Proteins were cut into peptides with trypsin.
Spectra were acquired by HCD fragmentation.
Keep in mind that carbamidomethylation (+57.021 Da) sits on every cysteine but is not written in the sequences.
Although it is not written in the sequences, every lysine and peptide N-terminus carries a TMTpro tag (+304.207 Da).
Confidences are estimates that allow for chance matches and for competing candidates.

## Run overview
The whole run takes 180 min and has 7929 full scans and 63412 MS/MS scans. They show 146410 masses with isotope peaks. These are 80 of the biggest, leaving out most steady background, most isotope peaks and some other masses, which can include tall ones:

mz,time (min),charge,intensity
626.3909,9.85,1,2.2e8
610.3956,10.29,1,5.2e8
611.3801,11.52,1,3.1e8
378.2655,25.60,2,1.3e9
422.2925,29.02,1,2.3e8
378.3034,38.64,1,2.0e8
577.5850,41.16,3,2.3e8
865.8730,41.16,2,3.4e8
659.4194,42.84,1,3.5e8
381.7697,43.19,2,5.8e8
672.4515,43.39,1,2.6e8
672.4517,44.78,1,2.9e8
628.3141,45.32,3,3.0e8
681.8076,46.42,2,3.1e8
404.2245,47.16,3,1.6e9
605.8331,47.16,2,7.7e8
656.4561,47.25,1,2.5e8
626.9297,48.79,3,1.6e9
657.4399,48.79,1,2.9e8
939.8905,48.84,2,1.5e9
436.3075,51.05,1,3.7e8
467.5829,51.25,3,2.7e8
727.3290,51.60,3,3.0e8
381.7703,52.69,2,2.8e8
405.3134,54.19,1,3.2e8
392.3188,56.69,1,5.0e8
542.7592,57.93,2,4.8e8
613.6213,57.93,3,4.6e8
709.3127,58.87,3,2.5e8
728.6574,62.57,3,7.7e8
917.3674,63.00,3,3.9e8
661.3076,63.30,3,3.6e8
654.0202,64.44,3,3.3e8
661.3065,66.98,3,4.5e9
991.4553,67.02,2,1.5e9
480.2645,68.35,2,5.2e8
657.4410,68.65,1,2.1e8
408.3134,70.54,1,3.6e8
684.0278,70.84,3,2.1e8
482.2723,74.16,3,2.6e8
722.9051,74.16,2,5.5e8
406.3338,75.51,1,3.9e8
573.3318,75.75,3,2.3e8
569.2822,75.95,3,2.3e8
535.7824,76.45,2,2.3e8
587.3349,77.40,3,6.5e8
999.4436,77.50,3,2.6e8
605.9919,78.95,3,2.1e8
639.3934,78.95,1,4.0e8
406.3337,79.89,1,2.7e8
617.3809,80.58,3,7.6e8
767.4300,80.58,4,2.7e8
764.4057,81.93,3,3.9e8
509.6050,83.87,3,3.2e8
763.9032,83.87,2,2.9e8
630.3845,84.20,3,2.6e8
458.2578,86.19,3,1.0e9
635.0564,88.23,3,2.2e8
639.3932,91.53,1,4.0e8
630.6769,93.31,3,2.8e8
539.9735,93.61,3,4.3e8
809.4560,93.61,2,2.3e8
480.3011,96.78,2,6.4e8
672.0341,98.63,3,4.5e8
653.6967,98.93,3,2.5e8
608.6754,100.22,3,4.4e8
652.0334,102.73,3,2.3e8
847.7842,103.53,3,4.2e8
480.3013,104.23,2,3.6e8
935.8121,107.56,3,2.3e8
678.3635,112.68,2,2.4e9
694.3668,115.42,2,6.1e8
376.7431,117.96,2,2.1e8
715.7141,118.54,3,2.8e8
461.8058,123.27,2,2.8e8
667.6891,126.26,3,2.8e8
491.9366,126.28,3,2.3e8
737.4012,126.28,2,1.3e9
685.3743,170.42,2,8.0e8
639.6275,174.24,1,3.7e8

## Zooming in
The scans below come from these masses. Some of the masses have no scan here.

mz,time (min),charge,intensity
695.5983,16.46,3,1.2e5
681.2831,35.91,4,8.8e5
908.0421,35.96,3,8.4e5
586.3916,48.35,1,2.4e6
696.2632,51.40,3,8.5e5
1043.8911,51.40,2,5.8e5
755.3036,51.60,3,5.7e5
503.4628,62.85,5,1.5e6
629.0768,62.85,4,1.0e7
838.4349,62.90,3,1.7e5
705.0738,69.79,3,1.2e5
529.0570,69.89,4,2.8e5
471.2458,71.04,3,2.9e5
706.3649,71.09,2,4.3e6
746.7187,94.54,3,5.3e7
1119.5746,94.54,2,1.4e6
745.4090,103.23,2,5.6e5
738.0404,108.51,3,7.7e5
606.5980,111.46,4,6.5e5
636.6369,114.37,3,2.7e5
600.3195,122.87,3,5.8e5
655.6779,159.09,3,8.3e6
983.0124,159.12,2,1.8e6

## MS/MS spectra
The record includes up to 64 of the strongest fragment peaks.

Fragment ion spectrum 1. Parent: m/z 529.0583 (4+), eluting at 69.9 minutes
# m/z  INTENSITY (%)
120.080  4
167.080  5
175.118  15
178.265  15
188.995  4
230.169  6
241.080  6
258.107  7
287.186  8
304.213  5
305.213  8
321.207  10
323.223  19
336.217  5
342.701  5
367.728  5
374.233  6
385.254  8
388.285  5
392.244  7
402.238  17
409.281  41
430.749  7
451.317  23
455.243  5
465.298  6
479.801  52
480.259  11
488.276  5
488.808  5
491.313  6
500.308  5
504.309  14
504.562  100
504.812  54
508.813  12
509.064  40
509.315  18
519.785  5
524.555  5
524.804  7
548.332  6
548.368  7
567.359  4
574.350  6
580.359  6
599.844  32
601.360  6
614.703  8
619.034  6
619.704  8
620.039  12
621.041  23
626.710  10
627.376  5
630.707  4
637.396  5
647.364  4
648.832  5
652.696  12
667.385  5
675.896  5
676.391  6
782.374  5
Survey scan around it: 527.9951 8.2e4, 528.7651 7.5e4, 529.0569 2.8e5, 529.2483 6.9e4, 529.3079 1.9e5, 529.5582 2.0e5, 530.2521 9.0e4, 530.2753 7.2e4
Interpretation: SVGQSPLRS[+79.9663]PLKR
Match confidence: strong, 85%
Alternative assignments: SVGQS[+79.9663]PLRSPLKR (very weak, 10%)
These differ only in where the modification sits.
Matched peaks for the first candidate:
y1 175.118
y2++ 304.213
cleaved tag 305.213
b1 392.244
y4++ 409.281
b2 491.313
parent-H3PO4++++ 504.562
parent-H3PO4++++ M+1 504.812
parent-H2O++++ 524.555
parent-NH3++++ 524.804
b3 548.332
b9-H3PO4++ 599.844
y7++ 627.376
b9++ 648.832
y8-NH3++ 667.385
y8++ 675.896
b4 676.391

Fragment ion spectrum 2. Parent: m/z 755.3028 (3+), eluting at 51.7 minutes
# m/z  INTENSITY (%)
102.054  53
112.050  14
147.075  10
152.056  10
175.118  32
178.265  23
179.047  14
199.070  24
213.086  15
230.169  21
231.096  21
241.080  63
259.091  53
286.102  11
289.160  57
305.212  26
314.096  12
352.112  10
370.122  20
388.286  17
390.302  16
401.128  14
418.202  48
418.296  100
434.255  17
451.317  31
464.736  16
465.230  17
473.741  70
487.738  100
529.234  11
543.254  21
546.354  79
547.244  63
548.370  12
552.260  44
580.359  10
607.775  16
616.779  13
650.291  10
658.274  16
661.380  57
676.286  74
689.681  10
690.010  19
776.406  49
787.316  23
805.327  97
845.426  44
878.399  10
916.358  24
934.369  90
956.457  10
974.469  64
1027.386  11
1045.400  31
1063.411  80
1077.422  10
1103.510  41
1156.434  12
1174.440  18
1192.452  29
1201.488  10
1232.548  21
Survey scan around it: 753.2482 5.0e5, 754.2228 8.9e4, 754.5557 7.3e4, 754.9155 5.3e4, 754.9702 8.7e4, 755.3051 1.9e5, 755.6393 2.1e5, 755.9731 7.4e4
Interpretation: IQDDS[+79.9663]EEEEEEEENR
Match confidence: very strong, 99%
Alternative assignments: none in contention
Matched peaks:
imm(E) 102.054
y1 175.118
internal EE-CO 231.096
internal EE-H2O 241.080
internal EE 259.091
y2 289.160
cleaved tag 305.212
a1 390.302
y3 418.202
b1 418.296
y4-H2O 529.234
b2 546.354
y4 547.244
y5-H2O 658.274
b3 661.380
y5 676.286
b4 776.406
y6-H2O 787.316
y6 805.327
b5-H3PO4 845.426
y7-H2O 916.358
y7 934.369
b6-H3PO4 974.469
y8-H2O 1045.400
y8 1063.411
b7-H3PO4 1103.510
y9-H2O 1174.440
y9 1192.452
b7 1201.488
b8-H3PO4 1232.548

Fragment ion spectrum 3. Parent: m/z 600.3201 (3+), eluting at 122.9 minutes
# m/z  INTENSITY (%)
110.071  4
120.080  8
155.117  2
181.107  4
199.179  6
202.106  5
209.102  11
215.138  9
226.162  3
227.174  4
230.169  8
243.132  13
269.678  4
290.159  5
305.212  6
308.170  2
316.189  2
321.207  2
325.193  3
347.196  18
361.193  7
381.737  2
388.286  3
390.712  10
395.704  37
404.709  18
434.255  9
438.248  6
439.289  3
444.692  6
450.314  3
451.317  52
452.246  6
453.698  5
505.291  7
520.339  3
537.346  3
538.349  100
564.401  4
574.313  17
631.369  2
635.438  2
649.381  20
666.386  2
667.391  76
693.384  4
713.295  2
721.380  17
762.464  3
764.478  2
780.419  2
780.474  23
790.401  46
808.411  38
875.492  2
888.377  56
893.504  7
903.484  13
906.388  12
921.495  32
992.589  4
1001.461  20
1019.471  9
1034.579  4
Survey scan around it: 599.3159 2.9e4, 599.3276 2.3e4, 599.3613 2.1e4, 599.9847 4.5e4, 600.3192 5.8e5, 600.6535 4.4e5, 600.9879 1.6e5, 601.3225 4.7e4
Interpretation: EAS[+79.9663]FSLLESK
Match confidence: very strong, 99%
Alternative assignments: none in contention
Matched peaks:
imm(F) 120.080
internal LL-CO 199.179
internal LE-CO 215.138
y1++ 226.162
internal LL 227.174
internal LE 243.132
y2++ 269.678
cleaved tag 305.212
y3-H2O++ 325.193
y4-H2O++ 381.737
b1 434.255
y1 451.317
b2 505.291
y2-H2O 520.339
y2 538.349
b3-H3PO4 574.313
y3-H2O 649.381
y3 667.391
b4-H3PO4 721.380
y4-H2O 762.464
y4 780.474
b5-H3PO4 808.411
b5-H2O 888.377
b5 906.388
b6-H3PO4 921.495
b6-H2O 1001.461
b6 1019.471
b7-H3PO4 1034.579

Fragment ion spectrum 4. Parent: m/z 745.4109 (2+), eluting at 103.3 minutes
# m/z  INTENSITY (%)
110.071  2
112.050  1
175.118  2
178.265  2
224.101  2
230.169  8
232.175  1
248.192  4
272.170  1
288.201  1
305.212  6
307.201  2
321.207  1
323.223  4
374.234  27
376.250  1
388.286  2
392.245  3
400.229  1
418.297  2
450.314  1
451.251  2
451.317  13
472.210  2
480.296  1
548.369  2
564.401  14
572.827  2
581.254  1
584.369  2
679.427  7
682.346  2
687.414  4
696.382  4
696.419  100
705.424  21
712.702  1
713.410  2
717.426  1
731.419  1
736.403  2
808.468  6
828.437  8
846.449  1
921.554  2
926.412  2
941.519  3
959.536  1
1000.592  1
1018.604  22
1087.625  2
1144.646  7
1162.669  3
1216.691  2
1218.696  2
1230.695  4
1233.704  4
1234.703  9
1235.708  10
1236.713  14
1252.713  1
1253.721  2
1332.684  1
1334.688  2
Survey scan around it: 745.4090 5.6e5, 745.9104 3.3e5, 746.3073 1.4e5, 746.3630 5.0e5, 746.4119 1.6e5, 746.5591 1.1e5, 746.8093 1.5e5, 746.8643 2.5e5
Interpretation: PS[+79.9663]LEDLK
Match confidence: strong, 85%
Alternative assignments: none in contention
Matched peaks:
cleaved tag 305.212
y1 451.317
y2 564.401
b3-H3PO4 584.369
y3 679.427
b3 682.346
parent-H3PO4++ 696.419
b4-H3PO4 713.410
parent-H2O++ 736.403
y4 808.468
b5-H3PO4 828.437
y5 921.554
b5 926.412
b6-H3PO4 941.519

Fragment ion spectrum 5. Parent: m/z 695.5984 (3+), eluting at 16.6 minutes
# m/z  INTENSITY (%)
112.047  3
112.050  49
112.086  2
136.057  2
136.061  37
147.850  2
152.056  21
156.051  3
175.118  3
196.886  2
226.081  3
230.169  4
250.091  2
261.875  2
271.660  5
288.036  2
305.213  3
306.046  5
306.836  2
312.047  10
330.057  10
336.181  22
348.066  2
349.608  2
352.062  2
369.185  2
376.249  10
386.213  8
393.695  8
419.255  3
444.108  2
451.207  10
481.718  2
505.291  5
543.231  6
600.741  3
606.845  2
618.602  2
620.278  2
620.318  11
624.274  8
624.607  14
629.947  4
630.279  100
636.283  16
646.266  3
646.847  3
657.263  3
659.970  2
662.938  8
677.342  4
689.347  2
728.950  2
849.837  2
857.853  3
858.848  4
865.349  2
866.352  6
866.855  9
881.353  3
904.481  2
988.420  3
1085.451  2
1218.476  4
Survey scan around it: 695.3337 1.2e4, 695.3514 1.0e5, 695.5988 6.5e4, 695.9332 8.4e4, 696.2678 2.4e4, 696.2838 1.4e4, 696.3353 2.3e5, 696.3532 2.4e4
Interpretation: NSNS[+79.9663]DS[+79.9663]DDDERPNR
Match confidence: moderate, 70%
Alternative assignments: NS[+79.9663]NSDS[+79.9663]DDDERPNR (very weak, 30%)
These differ only in where the modification sits.
Matched peaks for the first candidate:
imm(R-NH3) 112.086
y1 175.118
y4++ 271.660
cleaved tag 305.213
y5++ 336.181
y3-NH3 369.185
y3 386.213
y6++ 393.695
b1 419.255
y7++ 451.207
y9-H3PO4++ 543.231
y10-H3PO4++ 600.741
parent-H3PO4+++ 662.938
b4-H3PO4 689.347
y9-H3PO4 1085.451

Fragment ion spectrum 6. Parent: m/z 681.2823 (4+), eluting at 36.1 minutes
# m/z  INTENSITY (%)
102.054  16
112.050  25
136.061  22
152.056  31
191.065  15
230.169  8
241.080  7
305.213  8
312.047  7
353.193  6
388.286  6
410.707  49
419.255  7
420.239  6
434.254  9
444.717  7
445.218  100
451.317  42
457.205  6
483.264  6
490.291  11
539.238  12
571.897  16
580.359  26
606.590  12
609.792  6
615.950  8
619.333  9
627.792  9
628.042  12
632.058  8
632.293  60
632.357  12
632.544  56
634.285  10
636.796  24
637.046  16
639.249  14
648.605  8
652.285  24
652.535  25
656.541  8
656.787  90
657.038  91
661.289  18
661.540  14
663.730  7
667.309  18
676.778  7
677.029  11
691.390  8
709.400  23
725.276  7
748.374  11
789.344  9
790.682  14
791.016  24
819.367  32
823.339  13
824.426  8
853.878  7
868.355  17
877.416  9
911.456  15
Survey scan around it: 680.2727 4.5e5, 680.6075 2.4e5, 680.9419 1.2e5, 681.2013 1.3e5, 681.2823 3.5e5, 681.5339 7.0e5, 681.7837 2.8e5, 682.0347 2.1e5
Interpretation: DREDS[+79.9663]PERCS[+79.9663]DSDEEK
Match confidence: strong, 85%
Alternative assignments: DREDS[+79.9663]PERCSDS[+79.9663]DEEK (very weak, 15%)
These differ only in where the modification sits.
Matched peaks for the first candidate:
imm(E) 102.054
cleaved tag 305.213
b3++ 353.193
b4++ 410.707
b1 420.239
b5-H3PO4++ 445.218
y1 451.317
b8+++ 457.205
y2 580.359
parent-H3PO4++++ 656.787
parent-H3PO4++++ M+1 657.038
parent-H2O++++ 676.778
parent-NH3++++ 677.029
y3-H2O 691.390
y3 709.400
y11-H3PO4++ 819.367
y4 824.426
y11++ 868.355
y5 911.456

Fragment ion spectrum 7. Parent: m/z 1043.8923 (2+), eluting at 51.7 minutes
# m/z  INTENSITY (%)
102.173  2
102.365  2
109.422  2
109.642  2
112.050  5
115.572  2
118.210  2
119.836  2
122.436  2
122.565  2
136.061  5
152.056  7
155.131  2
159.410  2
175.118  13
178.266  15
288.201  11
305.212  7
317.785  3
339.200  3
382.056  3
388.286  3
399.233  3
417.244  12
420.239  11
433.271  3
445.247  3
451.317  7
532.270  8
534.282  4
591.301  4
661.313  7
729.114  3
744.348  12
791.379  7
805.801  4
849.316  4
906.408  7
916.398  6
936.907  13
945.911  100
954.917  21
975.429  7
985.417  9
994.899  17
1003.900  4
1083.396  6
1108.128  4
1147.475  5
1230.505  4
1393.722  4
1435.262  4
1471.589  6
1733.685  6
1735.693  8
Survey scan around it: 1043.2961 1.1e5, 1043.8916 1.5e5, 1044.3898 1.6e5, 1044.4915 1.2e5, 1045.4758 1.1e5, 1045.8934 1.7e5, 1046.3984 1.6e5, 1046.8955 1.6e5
Interpretation: DNGAEDS[+79.9663]GDT[+79.9663]EDELR
Match confidence: very strong, 99%
Alternative assignments: none in contention
Matched peaks:
y1 175.118
y2 288.201
cleaved tag 305.212
y3-H2O 399.233
y3 417.244
b1 420.239
y4 532.270
b2 534.282
b3 591.301
y5 661.313
y6-H3PO4 744.348
b5 791.379
b6 906.408
y8-H3PO4 916.398
b7-H3PO4 975.429
parent-H3PO4++ 994.899
y9-H3PO4 1083.396
b9-H3PO4 1147.475

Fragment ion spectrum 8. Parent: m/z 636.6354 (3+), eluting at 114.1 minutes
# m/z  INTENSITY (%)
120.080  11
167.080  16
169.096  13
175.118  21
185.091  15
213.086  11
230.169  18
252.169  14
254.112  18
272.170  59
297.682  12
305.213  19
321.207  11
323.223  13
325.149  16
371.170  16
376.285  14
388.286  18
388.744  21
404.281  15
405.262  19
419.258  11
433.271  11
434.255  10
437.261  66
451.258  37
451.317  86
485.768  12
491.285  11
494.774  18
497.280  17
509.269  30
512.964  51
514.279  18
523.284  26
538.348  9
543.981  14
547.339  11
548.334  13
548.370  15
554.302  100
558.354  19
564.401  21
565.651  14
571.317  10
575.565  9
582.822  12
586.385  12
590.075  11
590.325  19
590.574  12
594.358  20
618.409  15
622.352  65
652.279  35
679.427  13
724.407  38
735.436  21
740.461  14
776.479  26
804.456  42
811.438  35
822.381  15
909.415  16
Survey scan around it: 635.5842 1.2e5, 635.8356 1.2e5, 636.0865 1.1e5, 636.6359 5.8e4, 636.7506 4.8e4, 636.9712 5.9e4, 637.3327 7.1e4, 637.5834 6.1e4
Interpretation: M[+15.9949]GLLS[+79.9663]PSGIGGVS[+79.9663]PR
Match confidence: very strong, 98%
Alternative assignments: none in contention
Matched peaks:
y1 175.118
y2 272.170
cleaved tag 305.213
y5-H3PO4 497.280
b2 509.269
y6-H3PO4 554.302
b3-CH4SO 558.354
a3 594.358
b3 622.352
y6 652.279
y8-H3PO4 724.407
b4 735.436
b5-H3PO4 804.456
y9-H3PO4 811.438
y8 822.381
y9 909.415

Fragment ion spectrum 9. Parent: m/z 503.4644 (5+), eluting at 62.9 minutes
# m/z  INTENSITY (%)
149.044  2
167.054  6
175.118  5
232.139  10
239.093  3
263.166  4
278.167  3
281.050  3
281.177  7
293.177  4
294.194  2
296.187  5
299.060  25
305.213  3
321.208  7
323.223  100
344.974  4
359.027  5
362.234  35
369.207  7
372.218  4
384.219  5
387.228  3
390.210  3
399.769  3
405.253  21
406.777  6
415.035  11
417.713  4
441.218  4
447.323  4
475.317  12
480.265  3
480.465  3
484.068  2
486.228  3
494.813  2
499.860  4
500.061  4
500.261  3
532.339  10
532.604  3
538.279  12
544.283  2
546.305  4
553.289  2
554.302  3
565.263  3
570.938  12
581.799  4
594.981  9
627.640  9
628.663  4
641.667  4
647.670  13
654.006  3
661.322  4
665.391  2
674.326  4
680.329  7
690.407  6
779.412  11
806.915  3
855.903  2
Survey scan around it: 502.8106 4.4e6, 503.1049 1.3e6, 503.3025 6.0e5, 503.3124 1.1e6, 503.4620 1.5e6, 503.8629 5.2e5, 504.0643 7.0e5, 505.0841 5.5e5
Interpretation: GLGTGLPERPRES[+79.9663]PQLHER
Match confidence: strong, 85%
Alternative assignments: none in contention
Matched peaks:
y1 175.118
cleaved tag 305.213
b1 362.234
y6++ 390.210
y3 441.218
a2 447.323
b2 475.317
parent-H2O^5 499.860
parent-NH3^5 500.061
parent-NH3^5 M+1 500.261
b3 532.339
y4 554.302
y13+++ 570.938
y15+++ 627.640
b15+++ 654.006
y16+++ 661.322
y17+++ 680.329
b5 690.407
y6 779.412
y13-H3PO4++ 806.915
y13++ 855.903

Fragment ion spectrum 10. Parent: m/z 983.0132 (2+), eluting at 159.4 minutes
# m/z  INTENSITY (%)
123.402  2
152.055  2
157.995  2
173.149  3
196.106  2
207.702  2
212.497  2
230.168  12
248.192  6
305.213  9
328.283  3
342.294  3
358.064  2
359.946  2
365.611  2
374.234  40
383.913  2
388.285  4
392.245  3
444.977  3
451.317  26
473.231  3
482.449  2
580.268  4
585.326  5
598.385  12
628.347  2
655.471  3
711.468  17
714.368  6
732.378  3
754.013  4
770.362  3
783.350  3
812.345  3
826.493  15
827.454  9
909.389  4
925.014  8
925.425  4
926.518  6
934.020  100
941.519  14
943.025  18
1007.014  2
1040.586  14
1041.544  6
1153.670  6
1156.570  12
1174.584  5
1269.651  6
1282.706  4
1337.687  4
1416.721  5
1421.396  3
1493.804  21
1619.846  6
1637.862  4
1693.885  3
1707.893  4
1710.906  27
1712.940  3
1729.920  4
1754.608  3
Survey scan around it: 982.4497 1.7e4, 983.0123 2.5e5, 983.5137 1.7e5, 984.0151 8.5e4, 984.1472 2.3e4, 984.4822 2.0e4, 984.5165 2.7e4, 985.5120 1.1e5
Interpretation: S[+79.9663]PNELVDDLFK
Match confidence: very strong, 99%
Alternative assignments: none in contention
Matched peaks:
cleaved tag 305.213
y1 451.317
b3-H3PO4 585.326
y2 598.385
y3 711.468
b4-H3PO4 714.368
b4 812.345
y4 826.493
b5-H3PO4 827.454
b5 925.425
b6-H3PO4 926.518
parent-H3PO4++ 934.020
y5 941.519
y6 1040.586
b7-H3PO4 1041.544
y7 1153.670
b8-H3PO4 1156.570
b9-H3PO4 1269.651
y8 1282.706
b10-H3PO4 1416.721
y10 1493.804

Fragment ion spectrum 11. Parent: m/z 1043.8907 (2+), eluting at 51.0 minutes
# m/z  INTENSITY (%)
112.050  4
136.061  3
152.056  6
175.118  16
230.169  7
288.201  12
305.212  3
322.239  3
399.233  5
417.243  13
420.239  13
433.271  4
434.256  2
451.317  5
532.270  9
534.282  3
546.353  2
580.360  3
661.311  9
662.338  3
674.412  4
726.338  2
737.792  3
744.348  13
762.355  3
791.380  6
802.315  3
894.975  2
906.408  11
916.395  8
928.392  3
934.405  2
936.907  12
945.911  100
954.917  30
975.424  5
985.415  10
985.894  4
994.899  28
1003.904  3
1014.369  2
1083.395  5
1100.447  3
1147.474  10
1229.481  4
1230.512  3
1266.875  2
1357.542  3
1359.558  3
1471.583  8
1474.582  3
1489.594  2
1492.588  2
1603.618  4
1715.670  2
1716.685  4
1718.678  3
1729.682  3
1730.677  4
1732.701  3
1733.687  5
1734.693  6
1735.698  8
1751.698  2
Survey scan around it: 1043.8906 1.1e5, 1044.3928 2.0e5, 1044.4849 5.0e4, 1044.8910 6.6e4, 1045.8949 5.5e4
Same precursor as scan 7. Recurring here: that scan's b2, b5, b6, y1, y2, y3, y4 and y5.
Interpretation: DNGAEDS[+79.9663]GDT[+79.9663]EDELR
Match confidence: very strong, 99%
Alternative assignments: none in contention
Matched peaks:
y1 175.118
y2 288.201
cleaved tag 305.212
y3-H2O 399.233
y3 417.243
b1 420.239
y4 532.270
b2 534.282
y5 661.311
b4 662.338
y6-H3PO4 744.348
b5 791.380
b6 906.408
y8-H3PO4 916.395
b7-H3PO4 975.424
parent-H3PO4++ 994.899
y8 1014.369
y9-H3PO4 1083.395
b9-H3PO4 1147.474

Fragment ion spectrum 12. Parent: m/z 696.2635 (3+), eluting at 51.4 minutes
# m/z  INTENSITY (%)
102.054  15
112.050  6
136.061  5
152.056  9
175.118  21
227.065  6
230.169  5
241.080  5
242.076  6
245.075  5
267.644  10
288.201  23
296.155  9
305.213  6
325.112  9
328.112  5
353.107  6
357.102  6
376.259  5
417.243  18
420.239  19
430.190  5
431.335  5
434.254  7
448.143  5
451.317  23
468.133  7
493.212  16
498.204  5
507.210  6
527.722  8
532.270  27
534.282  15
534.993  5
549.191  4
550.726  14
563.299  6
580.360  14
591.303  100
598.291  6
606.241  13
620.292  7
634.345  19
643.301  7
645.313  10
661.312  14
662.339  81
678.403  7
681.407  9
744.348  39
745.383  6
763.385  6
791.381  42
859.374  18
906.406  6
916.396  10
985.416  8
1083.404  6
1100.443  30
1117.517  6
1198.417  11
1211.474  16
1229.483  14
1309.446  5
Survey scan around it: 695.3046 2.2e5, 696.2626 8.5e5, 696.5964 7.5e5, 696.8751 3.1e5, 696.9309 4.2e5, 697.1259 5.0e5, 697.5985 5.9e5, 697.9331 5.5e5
The same neutral mass as scan 7, at another charge and at about the same time. The peaks in common include scan 7's b3, b5, b6, y1, y2, y3, y4 and y5.
Interpretation: DNGAEDS[+79.9663]GDT[+79.9663]EDELR
Match confidence: very strong, 99%
Alternative assignments: none in contention
Matched peaks:
imm(E) 102.054
y1 175.118
internal ED-H2O 227.065
internal ED 245.075
y2 288.201
cleaved tag 305.213
y3 417.243
b1 420.239
y7-H3PO4++ 430.190
y4 532.270
b2 534.282
b3 591.303
a4 634.345
y5-H2O 643.301
b4-NH3 645.313
y5 661.312
b4 662.339
y6-H3PO4 744.348
a5 763.385
b5 791.381
y7-H3PO4 859.374
b6 906.406
y8-H3PO4 916.396
y10-H3PO4 1198.417

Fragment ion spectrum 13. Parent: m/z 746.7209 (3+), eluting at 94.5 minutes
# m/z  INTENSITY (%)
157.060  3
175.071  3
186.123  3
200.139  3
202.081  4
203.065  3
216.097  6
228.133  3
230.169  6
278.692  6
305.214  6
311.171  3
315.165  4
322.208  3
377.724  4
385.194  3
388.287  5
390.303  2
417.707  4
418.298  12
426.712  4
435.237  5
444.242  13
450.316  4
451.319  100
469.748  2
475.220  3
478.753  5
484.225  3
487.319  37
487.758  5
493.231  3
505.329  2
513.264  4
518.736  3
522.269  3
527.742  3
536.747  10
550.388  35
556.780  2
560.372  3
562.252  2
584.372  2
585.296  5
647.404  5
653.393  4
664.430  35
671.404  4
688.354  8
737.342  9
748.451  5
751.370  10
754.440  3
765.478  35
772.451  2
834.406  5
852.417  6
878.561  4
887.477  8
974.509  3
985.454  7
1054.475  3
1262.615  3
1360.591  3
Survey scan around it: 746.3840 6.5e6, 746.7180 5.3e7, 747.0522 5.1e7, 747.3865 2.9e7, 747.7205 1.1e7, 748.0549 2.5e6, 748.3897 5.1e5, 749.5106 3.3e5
Interpretation: LS[+79.9663]PSTDSSSNLTNVK
Match confidence: very strong, 99%
Alternative assignments: none in contention
Matched peaks:
internal SS-H2O 157.060
internal SS 175.071
internal NL-CO 200.139
internal SN 202.081
internal DS 203.065
internal TN 216.097
internal NL 228.133
cleaved tag 305.214
internal SNL 315.165
a1 390.303
b1 418.298
y1 451.319
b2-H3PO4 487.319
y2 550.388
b3-H3PO4 584.372
b2 585.296
y3-NH3 647.404
y3 664.430
b4-H3PO4 671.404
y4-NH3 748.451
b4-H2O 751.370
y4 765.478
b5-H3PO4 772.451
b5-H2O 852.417
y5 878.561
b6-H3PO4 887.477
b7-H3PO4 974.509
b6 985.454
b7-H2O 1054.475
b10-H3PO4 1262.615
b10 1360.591

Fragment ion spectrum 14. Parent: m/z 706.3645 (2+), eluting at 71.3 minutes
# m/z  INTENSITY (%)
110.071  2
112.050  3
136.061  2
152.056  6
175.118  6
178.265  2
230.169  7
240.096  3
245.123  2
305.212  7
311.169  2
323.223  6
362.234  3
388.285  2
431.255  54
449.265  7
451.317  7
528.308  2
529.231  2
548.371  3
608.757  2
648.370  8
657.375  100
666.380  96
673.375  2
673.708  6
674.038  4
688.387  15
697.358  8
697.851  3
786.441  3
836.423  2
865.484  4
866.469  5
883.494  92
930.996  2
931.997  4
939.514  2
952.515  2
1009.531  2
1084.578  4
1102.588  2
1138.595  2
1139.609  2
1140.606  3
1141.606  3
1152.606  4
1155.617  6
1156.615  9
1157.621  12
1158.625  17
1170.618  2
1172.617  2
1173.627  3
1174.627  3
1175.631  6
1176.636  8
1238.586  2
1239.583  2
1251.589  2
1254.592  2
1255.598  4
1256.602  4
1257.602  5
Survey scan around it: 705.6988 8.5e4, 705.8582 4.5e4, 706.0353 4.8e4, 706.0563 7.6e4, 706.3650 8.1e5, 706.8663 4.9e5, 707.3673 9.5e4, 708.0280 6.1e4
Interpretation: GS[+79.9663]PPINSLSR
Match confidence: very strong, 99%
Alternative assignments: none in contention
Matched peaks:
y1 175.118
y2-NH3 245.123
cleaved tag 305.212
b1 362.234
b2-H3PO4 431.255
b3-H3PO4 528.308
b2 529.231
parent-H3PO4++ 657.375
parent-H2O++ 697.358
parent-NH3++ 697.851
y7 786.441
b5 836.423
y8-H2O 865.484
y8-NH3 866.469
y8 883.494
b7-H3PO4 939.514
y9-H3PO4 952.515

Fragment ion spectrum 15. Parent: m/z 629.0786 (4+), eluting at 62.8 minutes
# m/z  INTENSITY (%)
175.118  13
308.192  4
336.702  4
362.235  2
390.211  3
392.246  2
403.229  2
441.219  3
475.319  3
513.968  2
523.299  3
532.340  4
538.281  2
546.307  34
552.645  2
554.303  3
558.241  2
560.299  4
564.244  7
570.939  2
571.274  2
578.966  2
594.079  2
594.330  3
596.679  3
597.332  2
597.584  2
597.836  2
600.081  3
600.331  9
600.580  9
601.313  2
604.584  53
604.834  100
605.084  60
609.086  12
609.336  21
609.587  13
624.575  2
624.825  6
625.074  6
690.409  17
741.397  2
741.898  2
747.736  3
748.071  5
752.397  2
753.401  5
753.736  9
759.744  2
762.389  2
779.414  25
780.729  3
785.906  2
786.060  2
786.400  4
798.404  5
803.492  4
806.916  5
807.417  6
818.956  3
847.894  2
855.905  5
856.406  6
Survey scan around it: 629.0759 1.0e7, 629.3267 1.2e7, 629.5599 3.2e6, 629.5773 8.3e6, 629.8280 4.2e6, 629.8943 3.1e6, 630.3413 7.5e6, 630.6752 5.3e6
Same neutral mass as scan 9, at another charge and at about the same time. The peaks in common include that scan's b5, y1, y3, y4, y6, y6++, y13++ and y13+++.
Interpretation: GLGTGLPERPRES[+79.9663]PQLHER
Match confidence: moderate, 80%
Alternative assignments: none in contention
Matched peaks:
y1 175.118
b1 362.235
y6++ 390.211
y3 441.219
b2 475.319
b12+++ 523.299
b3 532.340
y4 554.303
y13+++ 570.939
y13+++ M+1 571.274
b13+++ 578.966
parent-H3PO4++++ 604.584
parent-H3PO4++++ M+1 604.834
parent-H3PO4++++ M+2 605.084
parent-H2O++++ 624.575
parent-NH3++++ 624.825
parent-NH3++++ M+1 625.074
b5 690.409
y6-NH3 762.389
y6 779.414
b6 803.492
y13-H3PO4++ 806.916
y13-H3PO4++ M+1 807.417
b13-H3PO4++ 818.956
y13++ 855.905
y13++ M+1 856.406

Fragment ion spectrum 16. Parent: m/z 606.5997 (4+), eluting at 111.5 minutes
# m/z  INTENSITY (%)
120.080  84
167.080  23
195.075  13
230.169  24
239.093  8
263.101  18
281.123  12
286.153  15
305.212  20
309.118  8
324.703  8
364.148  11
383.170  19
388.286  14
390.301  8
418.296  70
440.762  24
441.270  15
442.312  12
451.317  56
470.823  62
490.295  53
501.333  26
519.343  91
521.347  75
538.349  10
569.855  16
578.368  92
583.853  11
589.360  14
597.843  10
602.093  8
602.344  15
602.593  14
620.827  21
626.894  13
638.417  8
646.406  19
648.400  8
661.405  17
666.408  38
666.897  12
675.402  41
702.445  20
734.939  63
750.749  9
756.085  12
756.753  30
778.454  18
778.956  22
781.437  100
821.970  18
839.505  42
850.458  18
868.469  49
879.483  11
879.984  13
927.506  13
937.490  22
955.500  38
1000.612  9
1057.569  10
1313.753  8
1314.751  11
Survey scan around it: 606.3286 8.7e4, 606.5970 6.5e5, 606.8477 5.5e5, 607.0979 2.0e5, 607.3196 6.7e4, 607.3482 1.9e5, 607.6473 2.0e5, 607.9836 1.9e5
Interpretation: LTFDSSFS[-18.0106]PNTGKK
Match confidence: strong, 90%
Alternative assignments: none in contention
Matched peaks:
imm(F) 120.080
internal S[-18.0106]P 167.080
internal FD 263.101
internal S[-18.0106]PN 281.123
cleaved tag 305.212
internal TFD 364.148
a1 390.301
b1 418.296
y7+++ 441.270
y2++ 442.312
y1 451.317
y3++ 470.823
y8+++ 490.295
b2-H2O 501.333
b2 519.343
y4++ 521.347
y5-NH3++ 569.855
y5++ 578.368
parent-H2O++++ 602.093
parent-NH3++++ 602.344
parent-NH3++++ M+1 602.593
y6++ 626.894
a3 638.417
b3-H2O 648.400
y7++ 661.405
b3 666.408
y8++ 734.939
y9++ 778.454
y9++ M+1 778.956
b4 781.437
y10++ 821.970
b5-H2O 850.458
b5 868.469
y11++ 879.483
y11++ M+1 879.984
a6 927.506
b6-H2O 937.490
b6 955.500

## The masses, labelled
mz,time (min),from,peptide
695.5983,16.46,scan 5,NSNS[+79.9663]DS[+79.9663]DDDERPNR (site uncertain)
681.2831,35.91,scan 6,DREDS[+79.9663]PERCS[+79.9663]DSDEEK (site uncertain)
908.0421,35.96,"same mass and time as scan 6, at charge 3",DREDS[+79.9663]PERCS[+79.9663]DSDEEK (site uncertain)
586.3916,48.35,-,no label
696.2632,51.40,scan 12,DNGAEDS[+79.9663]GDT[+79.9663]EDELR
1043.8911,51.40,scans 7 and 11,DNGAEDS[+79.9663]GDT[+79.9663]EDELR
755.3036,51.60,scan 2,IQDDS[+79.9663]EEEEEEEENR
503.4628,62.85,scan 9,GLGTGLPERPRES[+79.9663]PQLHER
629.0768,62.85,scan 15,GLGTGLPERPRES[+79.9663]PQLHER (uncertain)
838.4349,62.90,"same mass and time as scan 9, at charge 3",GLGTGLPERPRES[+79.9663]PQLHER
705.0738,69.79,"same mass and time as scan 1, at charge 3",SVGQSPLRS[+79.9663]PLKR (site uncertain)
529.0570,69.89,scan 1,SVGQSPLRS[+79.9663]PLKR (site uncertain)
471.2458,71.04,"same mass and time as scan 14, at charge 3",GS[+79.9663]PPINSLSR
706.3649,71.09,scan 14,GS[+79.9663]PPINSLSR
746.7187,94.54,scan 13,LS[+79.9663]PSTDSSSNLTNVK
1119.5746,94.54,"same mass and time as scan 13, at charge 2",LS[+79.9663]PSTDSSSNLTNVK
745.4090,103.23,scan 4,PS[+79.9663]LEDLK
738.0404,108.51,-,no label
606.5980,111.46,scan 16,LTFDSSFS[-18.0106]PNTGKK
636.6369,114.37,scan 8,M[+15.9949]GLLS[+79.9663]PSGIGGVS[+79.9663]PR
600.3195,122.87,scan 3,EAS[+79.9663]FSLLESK
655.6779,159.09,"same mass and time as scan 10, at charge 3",S[+79.9663]PNELVDDLFK
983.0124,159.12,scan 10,S[+79.9663]PNELVDDLFK